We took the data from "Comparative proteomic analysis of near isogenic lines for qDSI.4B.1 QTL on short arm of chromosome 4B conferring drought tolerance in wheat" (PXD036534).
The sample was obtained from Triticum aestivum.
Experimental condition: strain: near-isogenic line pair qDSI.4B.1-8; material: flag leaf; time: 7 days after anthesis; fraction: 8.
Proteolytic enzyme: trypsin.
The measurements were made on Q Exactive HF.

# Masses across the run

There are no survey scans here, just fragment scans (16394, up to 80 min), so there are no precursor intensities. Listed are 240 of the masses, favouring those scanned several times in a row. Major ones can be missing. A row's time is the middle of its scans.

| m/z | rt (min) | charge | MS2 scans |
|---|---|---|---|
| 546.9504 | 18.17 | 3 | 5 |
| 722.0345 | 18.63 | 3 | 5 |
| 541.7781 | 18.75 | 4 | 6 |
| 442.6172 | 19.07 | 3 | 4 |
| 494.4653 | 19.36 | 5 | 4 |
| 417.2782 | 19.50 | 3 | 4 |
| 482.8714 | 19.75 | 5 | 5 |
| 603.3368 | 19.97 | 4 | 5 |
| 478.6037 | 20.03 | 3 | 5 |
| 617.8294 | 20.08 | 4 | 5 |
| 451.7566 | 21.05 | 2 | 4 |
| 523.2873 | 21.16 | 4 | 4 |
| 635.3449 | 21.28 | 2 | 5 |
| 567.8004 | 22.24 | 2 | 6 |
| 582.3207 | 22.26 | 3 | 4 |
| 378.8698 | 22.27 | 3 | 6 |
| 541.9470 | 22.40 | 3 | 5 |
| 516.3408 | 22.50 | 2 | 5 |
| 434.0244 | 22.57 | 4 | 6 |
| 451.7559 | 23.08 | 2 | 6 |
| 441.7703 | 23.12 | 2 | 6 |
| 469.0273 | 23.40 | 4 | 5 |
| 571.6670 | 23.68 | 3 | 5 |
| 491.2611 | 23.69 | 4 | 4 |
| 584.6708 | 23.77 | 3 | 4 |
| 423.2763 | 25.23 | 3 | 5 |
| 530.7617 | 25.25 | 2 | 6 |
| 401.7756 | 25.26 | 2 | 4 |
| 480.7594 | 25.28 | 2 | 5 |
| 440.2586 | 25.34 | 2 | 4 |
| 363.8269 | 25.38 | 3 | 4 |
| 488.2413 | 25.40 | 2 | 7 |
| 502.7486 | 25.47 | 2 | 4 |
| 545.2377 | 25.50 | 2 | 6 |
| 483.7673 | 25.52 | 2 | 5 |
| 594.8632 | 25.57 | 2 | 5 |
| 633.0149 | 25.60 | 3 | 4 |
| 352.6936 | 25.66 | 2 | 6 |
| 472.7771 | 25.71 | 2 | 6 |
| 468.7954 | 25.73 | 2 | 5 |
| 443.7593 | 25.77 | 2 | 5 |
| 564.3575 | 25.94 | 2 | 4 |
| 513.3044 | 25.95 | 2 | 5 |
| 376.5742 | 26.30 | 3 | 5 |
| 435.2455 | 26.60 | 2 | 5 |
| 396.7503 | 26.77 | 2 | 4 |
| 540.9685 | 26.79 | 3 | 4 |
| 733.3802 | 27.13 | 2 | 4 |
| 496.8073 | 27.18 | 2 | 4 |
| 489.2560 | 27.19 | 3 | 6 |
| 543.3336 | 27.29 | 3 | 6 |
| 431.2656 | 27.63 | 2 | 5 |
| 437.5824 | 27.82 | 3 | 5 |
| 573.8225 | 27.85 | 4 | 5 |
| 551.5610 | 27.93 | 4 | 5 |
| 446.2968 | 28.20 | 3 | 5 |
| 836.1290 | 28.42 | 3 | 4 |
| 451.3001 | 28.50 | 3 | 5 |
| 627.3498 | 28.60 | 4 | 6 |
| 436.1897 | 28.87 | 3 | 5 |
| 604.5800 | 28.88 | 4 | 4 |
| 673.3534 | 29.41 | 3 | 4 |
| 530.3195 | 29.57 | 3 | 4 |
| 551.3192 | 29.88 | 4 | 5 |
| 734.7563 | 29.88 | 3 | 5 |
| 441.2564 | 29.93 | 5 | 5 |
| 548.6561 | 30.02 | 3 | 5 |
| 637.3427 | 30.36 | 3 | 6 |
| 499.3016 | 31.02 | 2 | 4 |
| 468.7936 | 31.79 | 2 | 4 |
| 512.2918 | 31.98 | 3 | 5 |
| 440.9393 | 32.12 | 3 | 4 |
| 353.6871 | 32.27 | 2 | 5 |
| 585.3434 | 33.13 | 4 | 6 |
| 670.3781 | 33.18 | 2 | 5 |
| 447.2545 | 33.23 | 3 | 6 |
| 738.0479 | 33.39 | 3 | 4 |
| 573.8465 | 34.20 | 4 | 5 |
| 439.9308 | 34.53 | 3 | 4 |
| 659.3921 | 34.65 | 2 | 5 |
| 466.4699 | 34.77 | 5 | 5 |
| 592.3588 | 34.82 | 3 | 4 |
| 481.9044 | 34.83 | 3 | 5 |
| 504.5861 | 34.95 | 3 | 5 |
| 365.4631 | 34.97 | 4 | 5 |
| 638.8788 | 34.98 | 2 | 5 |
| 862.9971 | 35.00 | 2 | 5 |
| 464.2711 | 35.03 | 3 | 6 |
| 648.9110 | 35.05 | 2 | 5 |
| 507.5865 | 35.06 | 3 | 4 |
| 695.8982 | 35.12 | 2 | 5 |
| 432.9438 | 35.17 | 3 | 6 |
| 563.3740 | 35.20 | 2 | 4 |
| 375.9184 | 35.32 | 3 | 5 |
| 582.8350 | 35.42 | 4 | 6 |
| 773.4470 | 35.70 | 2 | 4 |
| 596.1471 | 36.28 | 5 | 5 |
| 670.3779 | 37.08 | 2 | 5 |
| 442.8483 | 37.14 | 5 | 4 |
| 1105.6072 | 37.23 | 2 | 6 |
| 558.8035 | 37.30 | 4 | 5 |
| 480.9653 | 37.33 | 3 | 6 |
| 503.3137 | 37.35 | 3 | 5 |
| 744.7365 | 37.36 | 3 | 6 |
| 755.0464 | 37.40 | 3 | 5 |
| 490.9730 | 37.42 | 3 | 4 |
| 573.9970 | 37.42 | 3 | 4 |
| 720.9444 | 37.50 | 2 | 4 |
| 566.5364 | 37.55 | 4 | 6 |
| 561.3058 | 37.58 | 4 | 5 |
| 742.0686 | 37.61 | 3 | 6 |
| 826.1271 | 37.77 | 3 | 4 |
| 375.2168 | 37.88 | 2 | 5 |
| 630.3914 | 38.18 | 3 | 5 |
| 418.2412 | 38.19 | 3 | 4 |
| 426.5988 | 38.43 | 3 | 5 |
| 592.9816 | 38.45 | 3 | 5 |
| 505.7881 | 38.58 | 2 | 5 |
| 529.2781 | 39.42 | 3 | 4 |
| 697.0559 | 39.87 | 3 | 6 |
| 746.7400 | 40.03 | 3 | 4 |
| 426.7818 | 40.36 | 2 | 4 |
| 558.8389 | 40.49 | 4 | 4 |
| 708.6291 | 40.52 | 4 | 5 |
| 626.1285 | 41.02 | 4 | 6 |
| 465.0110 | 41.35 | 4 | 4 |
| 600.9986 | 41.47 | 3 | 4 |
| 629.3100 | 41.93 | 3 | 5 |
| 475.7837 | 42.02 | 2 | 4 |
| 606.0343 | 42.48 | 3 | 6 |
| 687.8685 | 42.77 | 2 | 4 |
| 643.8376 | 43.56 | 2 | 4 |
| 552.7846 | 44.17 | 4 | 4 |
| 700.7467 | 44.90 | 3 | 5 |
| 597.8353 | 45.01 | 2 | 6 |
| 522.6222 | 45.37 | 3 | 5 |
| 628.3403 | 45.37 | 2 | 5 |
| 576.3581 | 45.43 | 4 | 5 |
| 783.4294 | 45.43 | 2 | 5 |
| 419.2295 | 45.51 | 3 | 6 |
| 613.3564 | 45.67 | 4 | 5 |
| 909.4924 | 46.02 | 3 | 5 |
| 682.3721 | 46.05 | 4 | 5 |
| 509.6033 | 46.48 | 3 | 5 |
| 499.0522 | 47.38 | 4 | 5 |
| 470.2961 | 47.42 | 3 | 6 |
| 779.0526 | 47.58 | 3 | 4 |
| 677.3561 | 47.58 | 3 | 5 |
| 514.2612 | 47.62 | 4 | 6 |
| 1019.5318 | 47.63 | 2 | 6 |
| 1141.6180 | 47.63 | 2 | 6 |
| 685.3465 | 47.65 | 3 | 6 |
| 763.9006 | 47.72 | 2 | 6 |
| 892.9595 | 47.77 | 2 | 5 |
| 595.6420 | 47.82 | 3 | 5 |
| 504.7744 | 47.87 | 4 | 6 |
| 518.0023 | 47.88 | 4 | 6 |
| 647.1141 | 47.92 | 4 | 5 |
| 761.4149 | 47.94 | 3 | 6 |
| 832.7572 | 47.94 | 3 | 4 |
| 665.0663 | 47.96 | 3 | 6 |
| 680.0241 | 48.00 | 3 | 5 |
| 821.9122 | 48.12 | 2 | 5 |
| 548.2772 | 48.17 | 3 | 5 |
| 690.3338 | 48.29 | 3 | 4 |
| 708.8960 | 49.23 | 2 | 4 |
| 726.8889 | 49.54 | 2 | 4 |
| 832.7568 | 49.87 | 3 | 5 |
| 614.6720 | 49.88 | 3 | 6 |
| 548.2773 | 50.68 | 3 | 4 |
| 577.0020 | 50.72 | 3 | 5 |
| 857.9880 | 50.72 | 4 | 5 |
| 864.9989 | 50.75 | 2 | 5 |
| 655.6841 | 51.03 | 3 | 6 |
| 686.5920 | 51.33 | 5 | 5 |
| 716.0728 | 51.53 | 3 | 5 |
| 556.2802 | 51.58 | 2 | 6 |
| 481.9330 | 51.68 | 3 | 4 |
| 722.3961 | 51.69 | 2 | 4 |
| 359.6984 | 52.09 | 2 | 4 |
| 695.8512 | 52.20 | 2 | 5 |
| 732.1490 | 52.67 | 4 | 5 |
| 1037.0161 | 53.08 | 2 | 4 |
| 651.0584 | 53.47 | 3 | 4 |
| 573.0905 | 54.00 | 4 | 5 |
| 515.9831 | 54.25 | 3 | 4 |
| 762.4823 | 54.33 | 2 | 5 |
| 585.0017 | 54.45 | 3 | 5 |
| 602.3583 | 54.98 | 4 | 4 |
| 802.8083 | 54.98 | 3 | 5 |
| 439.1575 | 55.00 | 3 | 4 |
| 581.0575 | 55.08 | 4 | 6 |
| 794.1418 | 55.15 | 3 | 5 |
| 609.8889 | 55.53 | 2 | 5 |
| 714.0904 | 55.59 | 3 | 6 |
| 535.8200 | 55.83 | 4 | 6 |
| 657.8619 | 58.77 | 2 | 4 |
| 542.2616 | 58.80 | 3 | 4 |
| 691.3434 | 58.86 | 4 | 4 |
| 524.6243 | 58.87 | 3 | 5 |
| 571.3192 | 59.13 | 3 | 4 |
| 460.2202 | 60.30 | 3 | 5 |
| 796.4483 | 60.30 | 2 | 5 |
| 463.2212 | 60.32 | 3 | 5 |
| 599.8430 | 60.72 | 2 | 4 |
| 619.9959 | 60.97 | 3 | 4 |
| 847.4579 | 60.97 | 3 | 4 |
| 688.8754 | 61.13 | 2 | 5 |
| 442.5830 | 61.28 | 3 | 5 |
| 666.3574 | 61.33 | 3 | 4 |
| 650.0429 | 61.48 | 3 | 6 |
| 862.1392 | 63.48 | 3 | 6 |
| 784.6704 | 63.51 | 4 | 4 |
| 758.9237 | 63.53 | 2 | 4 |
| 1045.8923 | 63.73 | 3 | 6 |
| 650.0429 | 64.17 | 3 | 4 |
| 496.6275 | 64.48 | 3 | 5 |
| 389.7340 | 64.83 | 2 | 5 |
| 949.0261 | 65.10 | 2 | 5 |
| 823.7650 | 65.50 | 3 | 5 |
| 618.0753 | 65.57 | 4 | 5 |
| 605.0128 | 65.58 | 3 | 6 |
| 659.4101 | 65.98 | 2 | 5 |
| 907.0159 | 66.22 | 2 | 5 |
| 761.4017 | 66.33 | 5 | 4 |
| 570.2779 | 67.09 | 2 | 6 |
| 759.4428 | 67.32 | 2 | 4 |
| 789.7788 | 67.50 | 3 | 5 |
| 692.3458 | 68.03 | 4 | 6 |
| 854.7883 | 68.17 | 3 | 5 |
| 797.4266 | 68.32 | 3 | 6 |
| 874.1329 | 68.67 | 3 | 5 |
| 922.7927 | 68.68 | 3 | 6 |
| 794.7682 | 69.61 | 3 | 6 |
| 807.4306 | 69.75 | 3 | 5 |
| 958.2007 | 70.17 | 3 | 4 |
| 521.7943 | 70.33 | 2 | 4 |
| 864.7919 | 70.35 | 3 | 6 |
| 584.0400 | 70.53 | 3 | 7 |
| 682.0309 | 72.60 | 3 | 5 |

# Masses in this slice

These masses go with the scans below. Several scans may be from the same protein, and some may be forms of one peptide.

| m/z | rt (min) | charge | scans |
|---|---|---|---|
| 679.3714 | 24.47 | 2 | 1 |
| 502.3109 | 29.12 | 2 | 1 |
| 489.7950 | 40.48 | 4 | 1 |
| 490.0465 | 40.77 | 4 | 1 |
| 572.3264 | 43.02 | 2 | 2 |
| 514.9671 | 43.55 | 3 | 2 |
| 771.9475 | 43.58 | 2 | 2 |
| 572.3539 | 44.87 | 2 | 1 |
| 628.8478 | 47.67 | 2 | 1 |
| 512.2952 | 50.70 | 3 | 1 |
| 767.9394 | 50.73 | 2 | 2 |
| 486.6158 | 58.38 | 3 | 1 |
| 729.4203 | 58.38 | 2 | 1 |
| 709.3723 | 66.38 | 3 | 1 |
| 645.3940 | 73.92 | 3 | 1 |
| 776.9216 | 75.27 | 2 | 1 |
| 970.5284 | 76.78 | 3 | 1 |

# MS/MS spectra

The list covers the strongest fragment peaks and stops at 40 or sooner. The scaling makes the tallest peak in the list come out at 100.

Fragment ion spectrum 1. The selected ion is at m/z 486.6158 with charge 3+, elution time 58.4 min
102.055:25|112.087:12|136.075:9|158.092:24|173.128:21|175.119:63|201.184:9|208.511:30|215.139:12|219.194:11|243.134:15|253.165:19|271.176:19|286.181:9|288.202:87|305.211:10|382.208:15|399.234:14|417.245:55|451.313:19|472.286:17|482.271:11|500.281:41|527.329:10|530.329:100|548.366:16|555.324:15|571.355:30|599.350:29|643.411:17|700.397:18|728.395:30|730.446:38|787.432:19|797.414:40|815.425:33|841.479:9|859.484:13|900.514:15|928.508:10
Marked peaks: y1 at 175.119, y2 at 288.202, y3 at 417.245, y4 at 530.329, y5 at 643.411, y6 at 730.446, y7 at 859.484, b3 at 399.234, b4 at 500.281, b5 at 599.350, b6 at 728.395, b7 at 815.425, b8 at 928.508, y1-NH3 at 158.092, y2-NH3 at 271.176, y7-H2O at 841.479, b2-NH3 at 253.165, b3-NH3 at 382.208, b4-H2O at 482.271, b7-H2O at 797.414, a4 at 472.286, a5 at 571.355, a6 at 700.397, a7 at 787.432, a8 at 900.514, int. LE-CO at 215.139, int. LE at 243.134, imm(E) at 102.055, imm(R-NH3) at 112.087
Proposed peptides:
  LRETVESLLELR	99%
From: Delta-1-pyrroline-5-carboxylate synthase (LOC123135734, A0A9R1DEG4)

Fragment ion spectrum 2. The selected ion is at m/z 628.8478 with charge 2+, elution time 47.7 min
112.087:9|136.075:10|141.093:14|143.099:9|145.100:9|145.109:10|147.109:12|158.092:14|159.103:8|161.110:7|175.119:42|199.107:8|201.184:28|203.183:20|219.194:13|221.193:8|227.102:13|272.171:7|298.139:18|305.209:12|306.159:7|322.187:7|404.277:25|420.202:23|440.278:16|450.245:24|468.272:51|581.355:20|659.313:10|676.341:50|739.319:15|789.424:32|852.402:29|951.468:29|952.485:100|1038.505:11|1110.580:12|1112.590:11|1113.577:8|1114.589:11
Marked peaks: y1 at 175.119, y4 at 450.245, y6 at 676.341, y7 at 789.424, b1 at 468.272, b2 at 581.355, y1-NH3 at 158.092, y6-NH3 at 659.313, a1 at 440.278, int. PEA at 298.139, imm(R-NH3) at 112.087, imm(Y) at 136.075
Proposed peptides:
  (+304.21)-YLPEAFGR	98%
From: Plant intracellular Ras-group-related LRR protein 3 (CFC21_017650, A0A9R1J2Q9)

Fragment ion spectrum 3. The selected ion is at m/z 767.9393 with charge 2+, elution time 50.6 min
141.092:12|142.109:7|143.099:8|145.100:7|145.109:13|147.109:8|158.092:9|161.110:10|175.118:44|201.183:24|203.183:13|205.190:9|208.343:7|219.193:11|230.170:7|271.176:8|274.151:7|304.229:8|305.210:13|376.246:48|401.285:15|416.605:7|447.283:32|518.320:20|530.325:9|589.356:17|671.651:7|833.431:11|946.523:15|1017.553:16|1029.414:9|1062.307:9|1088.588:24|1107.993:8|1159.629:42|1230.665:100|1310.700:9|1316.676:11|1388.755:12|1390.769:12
Marked peaks: y1 at 175.118, y3 at 401.285, y4 at 530.325, y7 at 833.431, y8 at 946.523, y9 at 1017.553, y10 at 1088.588, y11 at 1159.629, b1 at 376.246, b2 at 447.283, b3 at 518.320, b4 at 589.356, y1-NH3 at 158.092, y2-NH3 at 271.176, whole tag at 305.210
Proposed peptides:
  (+304.21)-AAAALSSEELIR	99%
From: Ornithine aminotransferase (LOC123122724, A0A3B6MXE9)

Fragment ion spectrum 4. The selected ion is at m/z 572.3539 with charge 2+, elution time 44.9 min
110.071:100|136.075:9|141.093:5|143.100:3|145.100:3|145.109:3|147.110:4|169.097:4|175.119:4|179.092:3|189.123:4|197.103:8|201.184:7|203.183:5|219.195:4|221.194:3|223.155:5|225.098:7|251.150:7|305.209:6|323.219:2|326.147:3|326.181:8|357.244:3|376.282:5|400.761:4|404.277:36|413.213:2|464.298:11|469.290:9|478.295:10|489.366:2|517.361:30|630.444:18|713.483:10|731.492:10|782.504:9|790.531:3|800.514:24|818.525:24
Marked peaks: none made
Proposed peptides: unknown

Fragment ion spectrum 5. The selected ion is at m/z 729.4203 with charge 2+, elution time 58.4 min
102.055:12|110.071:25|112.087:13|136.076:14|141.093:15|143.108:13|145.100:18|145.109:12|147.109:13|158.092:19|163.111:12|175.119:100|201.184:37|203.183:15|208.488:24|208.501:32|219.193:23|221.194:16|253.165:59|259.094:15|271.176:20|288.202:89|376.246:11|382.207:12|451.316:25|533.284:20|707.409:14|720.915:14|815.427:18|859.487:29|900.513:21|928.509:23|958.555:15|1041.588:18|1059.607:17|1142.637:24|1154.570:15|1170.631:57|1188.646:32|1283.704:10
The same neutral mass as scan 1, in a different charge state and at about the same time. The peaks in common include scan 1's b7, b8, y1, y2 and y7.
Marked peaks: y1 at 175.119, y2 at 288.202, y7 at 859.487, y8 at 958.555, y9 at 1059.607, y10 at 1188.646, b7 at 815.427, b8 at 928.509, b9 at 1041.588, b10 at 1170.631, y1-NH3 at 158.092, y2-NH3 at 271.176, b2-NH3 at 253.165, b3-NH3 at 382.207, a8 at 900.513, a10 at 1142.637, imm(E) at 102.055, imm(R-NH3) at 112.087
Proposed peptides:
  LRETVESLLELR	99%
From: Delta-1-pyrroline-5-carboxylate synthase (LOC123135734, A0A9R1DEG4)

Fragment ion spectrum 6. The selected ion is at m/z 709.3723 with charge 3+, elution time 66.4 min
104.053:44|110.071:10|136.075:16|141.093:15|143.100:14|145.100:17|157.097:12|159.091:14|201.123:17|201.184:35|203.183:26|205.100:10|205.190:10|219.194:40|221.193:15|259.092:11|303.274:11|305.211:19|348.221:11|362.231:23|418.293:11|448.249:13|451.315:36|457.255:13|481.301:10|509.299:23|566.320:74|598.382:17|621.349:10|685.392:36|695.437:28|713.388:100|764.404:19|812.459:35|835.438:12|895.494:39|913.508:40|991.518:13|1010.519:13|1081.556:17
Marked peaks: none made
Proposed peptides: unidentified

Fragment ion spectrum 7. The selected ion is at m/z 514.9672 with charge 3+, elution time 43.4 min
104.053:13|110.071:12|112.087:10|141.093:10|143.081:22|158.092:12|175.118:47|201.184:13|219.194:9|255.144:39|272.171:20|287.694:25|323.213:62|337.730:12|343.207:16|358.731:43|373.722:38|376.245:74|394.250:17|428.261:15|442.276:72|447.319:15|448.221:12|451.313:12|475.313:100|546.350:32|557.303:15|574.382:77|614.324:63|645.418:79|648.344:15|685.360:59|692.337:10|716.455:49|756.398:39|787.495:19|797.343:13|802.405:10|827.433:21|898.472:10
Marked peaks: y1 at 175.118, y2 at 272.171, y3 at 343.207, y4 at 442.276, y5 at 557.303, y6 at 614.324, y7 at 685.360, y8 at 756.398, y9 at 827.433, y10 at 898.472, b1 at 376.245, b2 at 475.313, b3 at 574.382, b4 at 645.418, b5 at 716.455, b6 at 787.495, y1-NH3 at 158.092, y2-NH3 at 255.144, a2 at 447.319, int. AA at 143.081, imm(R-NH3) at 112.087
Proposed peptides:
  (+304.21)-AVVAAAAAGDVAPR	99%
From: Plant intracellular Ras-group-related LRR protein 3 (CFC21_017650, A0A9R1J2Q9)

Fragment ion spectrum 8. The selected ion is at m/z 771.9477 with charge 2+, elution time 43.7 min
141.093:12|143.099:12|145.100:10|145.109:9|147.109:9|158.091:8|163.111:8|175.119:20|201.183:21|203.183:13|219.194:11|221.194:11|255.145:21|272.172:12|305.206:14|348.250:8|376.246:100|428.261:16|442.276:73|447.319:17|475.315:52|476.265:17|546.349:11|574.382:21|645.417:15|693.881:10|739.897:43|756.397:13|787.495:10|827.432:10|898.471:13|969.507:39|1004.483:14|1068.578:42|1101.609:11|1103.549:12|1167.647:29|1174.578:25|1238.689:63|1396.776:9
Same neutral mass as scan 7, at another charge and at about the same time. The peaks in common include scan 7's b4, b6, y1, y2, y4, y8, y9 and y10.
Marked peaks: y1 at 175.119, y2 at 272.172, y4 at 442.276, y8 at 756.397, y9 at 827.432, y10 at 898.471, y11 at 969.507, y12 at 1068.578, y13 at 1167.647, b1 at 376.246, b2 at 475.315, b3 at 574.382, b4 at 645.417, b6 at 787.495, b10 at 1101.609, y1-NH3 at 158.091, y2-NH3 at 255.145, a1 at 348.250, a2 at 447.319
Proposed peptides:
  (+304.21)-AVVAAAAAGDVAPR	99%
From: Plant intracellular Ras-group-related LRR protein 3 (CFC21_017650, A0A9R1J2Q9)

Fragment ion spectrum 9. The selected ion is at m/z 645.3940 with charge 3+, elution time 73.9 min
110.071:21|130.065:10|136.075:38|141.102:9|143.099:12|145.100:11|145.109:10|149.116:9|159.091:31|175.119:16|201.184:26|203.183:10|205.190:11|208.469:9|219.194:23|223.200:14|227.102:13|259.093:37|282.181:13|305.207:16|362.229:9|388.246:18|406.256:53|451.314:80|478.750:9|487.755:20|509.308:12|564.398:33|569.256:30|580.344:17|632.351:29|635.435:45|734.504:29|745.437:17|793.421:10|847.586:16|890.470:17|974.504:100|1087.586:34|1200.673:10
Marked peaks: y1 at 451.314, y2 at 564.398, y3 at 635.435, y4 at 734.504, y5 at 847.586, b1 at 406.256, b3 at 632.351, b4 at 745.437, b6 at 974.504, b7 at 1087.586, b8 at 1200.673, int. PE at 227.102, int. PELND at 569.256
Proposed peptides:
  (+304.21)-TPELNDILVALK(+304.21)	99%
From: Delta-1-pyrroline-5-carboxylate synthase (LOC123135734, A0A9R1DEG4)

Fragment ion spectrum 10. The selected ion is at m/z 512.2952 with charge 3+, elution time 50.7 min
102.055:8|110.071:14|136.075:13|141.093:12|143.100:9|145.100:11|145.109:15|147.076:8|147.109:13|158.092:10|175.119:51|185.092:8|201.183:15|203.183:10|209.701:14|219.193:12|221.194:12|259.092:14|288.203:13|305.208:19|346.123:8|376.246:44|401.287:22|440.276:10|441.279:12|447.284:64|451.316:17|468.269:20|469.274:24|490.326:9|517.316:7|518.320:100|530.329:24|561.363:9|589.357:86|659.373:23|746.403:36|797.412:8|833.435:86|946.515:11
Same neutral mass as scan 3, at another charge and at about the same time. Shared peaks include that scan's b2, b3, b4, y1, y3, y4, y7 and y8.
Marked peaks: y1 at 175.119, y2 at 288.203, y3 at 401.287, y4 at 530.329, y5 at 659.373, y6 at 746.403, y7 at 833.435, y8 at 946.515, b1 at 376.246, b2 at 447.284, b3 at 518.320, b4 at 589.357, y1-NH3 at 158.092, a3 at 490.326, a4 at 561.363, int. EE at 259.092, int. SEE at 346.123, imm(E) at 102.055
Proposed peptides:
  (+304.21)-AAAALSSEELIR	99%
From: Ornithine aminotransferase (LOC123122724, A0A3B6MXE9)

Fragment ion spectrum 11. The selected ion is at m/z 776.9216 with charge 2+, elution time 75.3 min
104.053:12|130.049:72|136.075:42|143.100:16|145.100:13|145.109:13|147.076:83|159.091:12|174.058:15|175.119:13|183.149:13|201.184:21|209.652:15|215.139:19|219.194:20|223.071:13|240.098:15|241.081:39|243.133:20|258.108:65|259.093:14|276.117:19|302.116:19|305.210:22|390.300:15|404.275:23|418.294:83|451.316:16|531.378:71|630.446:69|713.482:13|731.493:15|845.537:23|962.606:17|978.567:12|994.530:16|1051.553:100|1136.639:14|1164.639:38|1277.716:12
Marked peaks: y1 at 147.076, y2 at 276.117, b1 at 418.294, b2 at 531.378, b3 at 630.446, b4 at 731.493, b5 at 845.537, b6 at 994.530, b7 at 1051.553, b8 at 1164.639, b9 at 1277.716, y1-NH3 at 130.049, y2-H2O at 258.108, y2-NH3 at 259.093, b4-H2O at 713.482, a1 at 390.300, a8 at 1136.639, int. LE-CO at 215.139, int. LE at 243.133, whole tag at 305.210
Proposed peptides:
  (+304.21)-ILVTNC(+45.99)GILEQ	99%
From: PPIase cyclophilin-type domain-containing protein (CFC21_045182, A0A9R1JYD0)

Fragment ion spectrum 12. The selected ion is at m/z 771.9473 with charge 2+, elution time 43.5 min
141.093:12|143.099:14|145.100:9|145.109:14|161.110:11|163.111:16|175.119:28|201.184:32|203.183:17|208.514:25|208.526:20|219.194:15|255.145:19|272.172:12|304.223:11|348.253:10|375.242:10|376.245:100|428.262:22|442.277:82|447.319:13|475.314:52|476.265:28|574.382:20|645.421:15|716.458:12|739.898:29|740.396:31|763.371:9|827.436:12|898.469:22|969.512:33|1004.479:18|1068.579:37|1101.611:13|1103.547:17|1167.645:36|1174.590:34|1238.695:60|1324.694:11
Same neutral mass as scan 7, in a different charge state and at about the same time. The peaks in common include that scan's b3, b4, b5, y1, y2, y4, y9 and y10.
Marked peaks: y1 at 175.119, y2 at 272.172, y4 at 442.277, y9 at 827.436, y10 at 898.469, y11 at 969.512, y12 at 1068.579, y13 at 1167.645, b1 at 376.245, b2 at 475.314, b3 at 574.382, b4 at 645.421, b5 at 716.458, b10 at 1101.611, y2-NH3 at 255.145, a1 at 348.253, a2 at 447.319
Proposed peptides:
  (+304.21)-AVVAAAAAGDVAPR	99%
From: Plant intracellular Ras-group-related LRR protein 3 (CFC21_017650, A0A9R1J2Q9)

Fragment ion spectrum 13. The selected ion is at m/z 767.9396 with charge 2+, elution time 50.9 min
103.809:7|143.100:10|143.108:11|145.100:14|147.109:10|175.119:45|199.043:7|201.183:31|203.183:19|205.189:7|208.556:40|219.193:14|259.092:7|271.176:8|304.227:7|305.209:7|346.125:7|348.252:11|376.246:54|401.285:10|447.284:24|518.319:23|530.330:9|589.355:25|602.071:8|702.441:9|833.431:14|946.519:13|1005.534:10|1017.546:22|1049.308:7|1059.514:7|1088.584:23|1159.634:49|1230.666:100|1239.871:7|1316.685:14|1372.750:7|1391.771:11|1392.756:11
Same precursor as scan 3 and at about the same time. Recurring here: that scan's y1, y3, y4, y7, y8, y9, y10 and y11.
Marked peaks: y1 at 175.119, y3 at 401.285, y4 at 530.330, y7 at 833.431, y8 at 946.519, y9 at 1017.546, y10 at 1088.584, y11 at 1159.634, b1 at 376.246, b2 at 447.284, b3 at 518.319, b4 at 589.355, b5 at 702.441, b8 at 1005.534, y2-NH3 at 271.176, a1 at 348.252, int. EE at 259.092, int. SEE at 346.125, whole tag at 305.209
Proposed peptides:
  (+304.21)-AAAALSSEELIR	99%
From: Ornithine aminotransferase (LOC123122724, A0A3B6MXE9)

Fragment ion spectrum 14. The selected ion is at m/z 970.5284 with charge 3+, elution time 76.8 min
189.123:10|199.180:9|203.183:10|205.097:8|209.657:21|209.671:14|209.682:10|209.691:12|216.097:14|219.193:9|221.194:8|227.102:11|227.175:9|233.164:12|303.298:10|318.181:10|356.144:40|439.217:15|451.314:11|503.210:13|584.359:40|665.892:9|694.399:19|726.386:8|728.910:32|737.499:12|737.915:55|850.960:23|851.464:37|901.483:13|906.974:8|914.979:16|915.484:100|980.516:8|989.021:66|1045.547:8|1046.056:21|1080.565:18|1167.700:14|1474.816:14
Marked peaks: none made
Proposed peptides: unknown

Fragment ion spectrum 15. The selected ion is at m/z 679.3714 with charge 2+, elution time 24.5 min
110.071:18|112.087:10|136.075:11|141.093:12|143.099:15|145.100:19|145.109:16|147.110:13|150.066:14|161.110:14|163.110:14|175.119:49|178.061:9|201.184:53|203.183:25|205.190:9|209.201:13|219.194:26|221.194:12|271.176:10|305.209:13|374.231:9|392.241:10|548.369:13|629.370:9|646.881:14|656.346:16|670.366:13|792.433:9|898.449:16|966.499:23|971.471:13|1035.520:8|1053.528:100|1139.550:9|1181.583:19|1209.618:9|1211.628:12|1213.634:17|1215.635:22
Marked peaks: y1 at 175.119, y6 at 629.370, y7 at 792.433, y9 at 966.499, b1 at 392.241, b7 at 971.471, y2-NH3 at 271.176, precursor-H2O 2+ at 670.366, imm(R-NH3) at 112.087, imm(Y) at 136.075
Proposed peptides:
  (+304.21)-SSSYGQGVLR	99%
From: Uncharacterized protein (CFC21_068817, A0A9R1HB29)

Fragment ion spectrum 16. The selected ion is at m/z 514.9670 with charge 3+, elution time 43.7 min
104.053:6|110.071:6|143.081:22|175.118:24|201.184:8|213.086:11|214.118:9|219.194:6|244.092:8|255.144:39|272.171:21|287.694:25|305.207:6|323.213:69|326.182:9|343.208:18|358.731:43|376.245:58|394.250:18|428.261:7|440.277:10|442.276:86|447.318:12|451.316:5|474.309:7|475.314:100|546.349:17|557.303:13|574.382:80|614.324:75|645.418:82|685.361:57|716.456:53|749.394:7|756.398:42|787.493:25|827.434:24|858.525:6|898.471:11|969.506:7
Same precursor as scan 7 and at about the same time. Recurring here: that scan's y3, y4, y5, y6, y7, y8, y9 and y10.
Marked peaks: y1 at 175.118, y2 at 272.171, y3 at 343.208, y4 at 442.276, y5 at 557.303, y6 at 614.324, y7 at 685.361, y8 at 756.398, y9 at 827.434, y10 at 898.471, y11 at 969.506, b1 at 376.245, b2 at 475.314, b3 at 574.382, b4 at 645.418, b5 at 716.456, b6 at 787.493, b7 at 858.525, y2-NH3 at 255.144, y3-NH3 at 326.182, a2 at 447.318, int. AA at 143.081, int. AAA at 214.118, int. AGD at 244.092
Proposed peptides:
  (+304.21)-AVVAAAAAGDVAPR	99%
From: Plant intracellular Ras-group-related LRR protein 3 (CFC21_017650, A0A9R1J2Q9)

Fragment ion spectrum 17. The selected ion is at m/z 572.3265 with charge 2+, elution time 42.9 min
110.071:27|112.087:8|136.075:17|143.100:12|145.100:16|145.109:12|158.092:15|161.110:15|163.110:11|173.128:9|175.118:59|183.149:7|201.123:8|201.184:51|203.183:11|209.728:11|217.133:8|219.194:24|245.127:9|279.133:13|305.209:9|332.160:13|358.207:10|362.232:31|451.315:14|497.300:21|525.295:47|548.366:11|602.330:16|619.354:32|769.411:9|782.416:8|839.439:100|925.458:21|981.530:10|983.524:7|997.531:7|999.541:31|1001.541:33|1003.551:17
Marked peaks: y1 at 175.118, y5 at 619.354, y6 at 782.416, b1 at 362.232, b2 at 525.295, b4 at 769.411, y1-NH3 at 158.092, y3-NH3 at 358.207, y5-NH3 at 602.330, a2 at 497.300, int. PFS at 332.160, imm(R-NH3) at 112.087, imm(Y) at 136.075, whole tag at 305.209
Proposed peptides:
  (+304.21)-GYPFSLR	98%
From: UDP-arabinopyranose mutase (CAMPLR22A2D_LOCUS1640, A0A9R1JET7)

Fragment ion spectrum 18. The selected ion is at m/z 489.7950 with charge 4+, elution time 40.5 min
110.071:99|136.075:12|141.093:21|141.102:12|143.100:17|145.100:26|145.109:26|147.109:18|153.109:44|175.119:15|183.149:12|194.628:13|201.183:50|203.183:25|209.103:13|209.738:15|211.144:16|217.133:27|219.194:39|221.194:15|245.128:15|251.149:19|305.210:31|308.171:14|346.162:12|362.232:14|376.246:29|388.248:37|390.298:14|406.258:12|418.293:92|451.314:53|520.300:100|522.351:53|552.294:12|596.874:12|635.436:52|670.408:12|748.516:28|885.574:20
Marked peaks: y1 at 451.314, y2 at 522.351, y3 at 635.436, y4 at 748.516, y5 at 885.574, y8 2+ at 596.874, y9 2+ at 670.408, b1 at 406.258, b2 at 520.300, int. VAH at 308.171, int. AHH at 346.162, imm(H) at 110.071, whole tag at 305.210
Proposed peptides:
  (+304.21)-TNPFVAHHLLAK(+304.21)	99%
From: Small ribosomal subunit protein uS19c (rps19-A, P60577)

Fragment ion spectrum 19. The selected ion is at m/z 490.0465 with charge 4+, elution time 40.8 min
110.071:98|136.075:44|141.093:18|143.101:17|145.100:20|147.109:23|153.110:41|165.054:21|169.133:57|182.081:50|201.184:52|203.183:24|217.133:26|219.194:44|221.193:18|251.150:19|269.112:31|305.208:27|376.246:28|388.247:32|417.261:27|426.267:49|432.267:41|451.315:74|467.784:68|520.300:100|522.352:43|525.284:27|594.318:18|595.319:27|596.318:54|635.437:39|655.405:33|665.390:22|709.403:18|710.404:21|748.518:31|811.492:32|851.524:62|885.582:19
Marked peaks: y1 at 451.315, y2 at 522.352, y3 at 635.437, y4 at 748.518, y5 at 885.582, b2 at 520.300, imm(H) at 110.071, whole tag at 305.208
Proposed peptides:
  (+304.21)-TNPFVAHHLLAK(+304.21) selected as M+1	99%
From: Small ribosomal subunit protein uS19c (rps19-A, P60577)

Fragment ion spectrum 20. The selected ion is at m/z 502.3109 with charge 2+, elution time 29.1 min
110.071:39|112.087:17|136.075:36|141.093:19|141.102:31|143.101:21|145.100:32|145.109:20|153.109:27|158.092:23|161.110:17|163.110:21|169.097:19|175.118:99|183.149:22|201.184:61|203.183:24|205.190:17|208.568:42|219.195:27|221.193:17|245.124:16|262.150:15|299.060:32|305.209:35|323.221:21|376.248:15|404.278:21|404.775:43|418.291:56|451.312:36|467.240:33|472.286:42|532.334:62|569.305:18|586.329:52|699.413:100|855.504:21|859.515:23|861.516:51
Marked peaks: none made
Proposed peptides: unidentified

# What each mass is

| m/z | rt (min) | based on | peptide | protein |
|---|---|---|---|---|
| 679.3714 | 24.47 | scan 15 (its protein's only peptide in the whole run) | (+304.21)-SSSYGQGVLR | Uncharacterized protein (A0A9R1HB29) (rests on one peptide) |
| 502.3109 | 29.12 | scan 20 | unknown | - |
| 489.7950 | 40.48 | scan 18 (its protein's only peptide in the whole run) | (+304.21)-TNPFVAHHLLAK(+304.21) | rps19-A (rests on one peptide) |
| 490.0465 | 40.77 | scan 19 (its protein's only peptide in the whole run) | (+304.21)-TNPFVAHHLLAK(+304.21) selected as M+1 | rps19-A (rests on one peptide) |
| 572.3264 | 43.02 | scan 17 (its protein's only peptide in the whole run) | (+304.21)-GYPFSLR | UDP-arabinopyranose mutase (A0A9R1JET7) (rests on one peptide) |
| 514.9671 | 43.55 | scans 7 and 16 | (+304.21)-AVVAAAAAGDVAPR | Plant intracellular Ras-group-related LRR protein 3 (A0A9R1J2Q9) |
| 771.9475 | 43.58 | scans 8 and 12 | (+304.21)-AVVAAAAAGDVAPR | Plant intracellular Ras-group-related LRR protein 3 (A0A9R1J2Q9) |
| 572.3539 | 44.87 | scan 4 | unknown | - |
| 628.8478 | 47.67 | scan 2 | (+304.21)-YLPEAFGR | Plant intracellular Ras-group-related LRR protein 3 (A0A9R1J2Q9) |
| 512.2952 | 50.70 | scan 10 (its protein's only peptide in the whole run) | (+304.21)-AAAALSSEELIR | Ornithine aminotransferase (A0A3B6MXE9) (rests on one peptide) |
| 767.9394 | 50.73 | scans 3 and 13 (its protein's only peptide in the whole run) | (+304.21)-AAAALSSEELIR | Ornithine aminotransferase (A0A3B6MXE9) (rests on one peptide) |
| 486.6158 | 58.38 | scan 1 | LRETVESLLELR | Delta-1-pyrroline-5-carboxylate synthase (A0A9R1DEG4) |
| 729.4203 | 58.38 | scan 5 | LRETVESLLELR | Delta-1-pyrroline-5-carboxylate synthase (A0A9R1DEG4) |
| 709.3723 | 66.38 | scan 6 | unknown | - |
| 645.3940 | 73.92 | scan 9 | (+304.21)-TPELNDILVALK(+304.21) | Delta-1-pyrroline-5-carboxylate synthase (A0A9R1DEG4) |
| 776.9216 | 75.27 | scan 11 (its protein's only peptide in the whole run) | (+304.21)-ILVTNC(+45.99)GILEQ | PPIase cyclophilin-type domain-containing protein (A0A9R1JYD0) (rests on one peptide) |
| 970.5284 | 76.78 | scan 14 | unknown | - |

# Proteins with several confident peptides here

- Scans 1, 5 and 9: 2 peptides of Delta-1-pyrroline-5-carboxylate synthase (LOC123135734, A0A9R1DEG4). These scans cover residues 137-148 and 558-569 of its 716 residues.
- Scans 2, 7, 8, 12 and 16: 2 peptides of Plant intracellular Ras-group-related LRR protein 3 (CFC21_017650, A0A9R1J2Q9). These scans cover residues 101-114 and 207-214 of its 503 residues.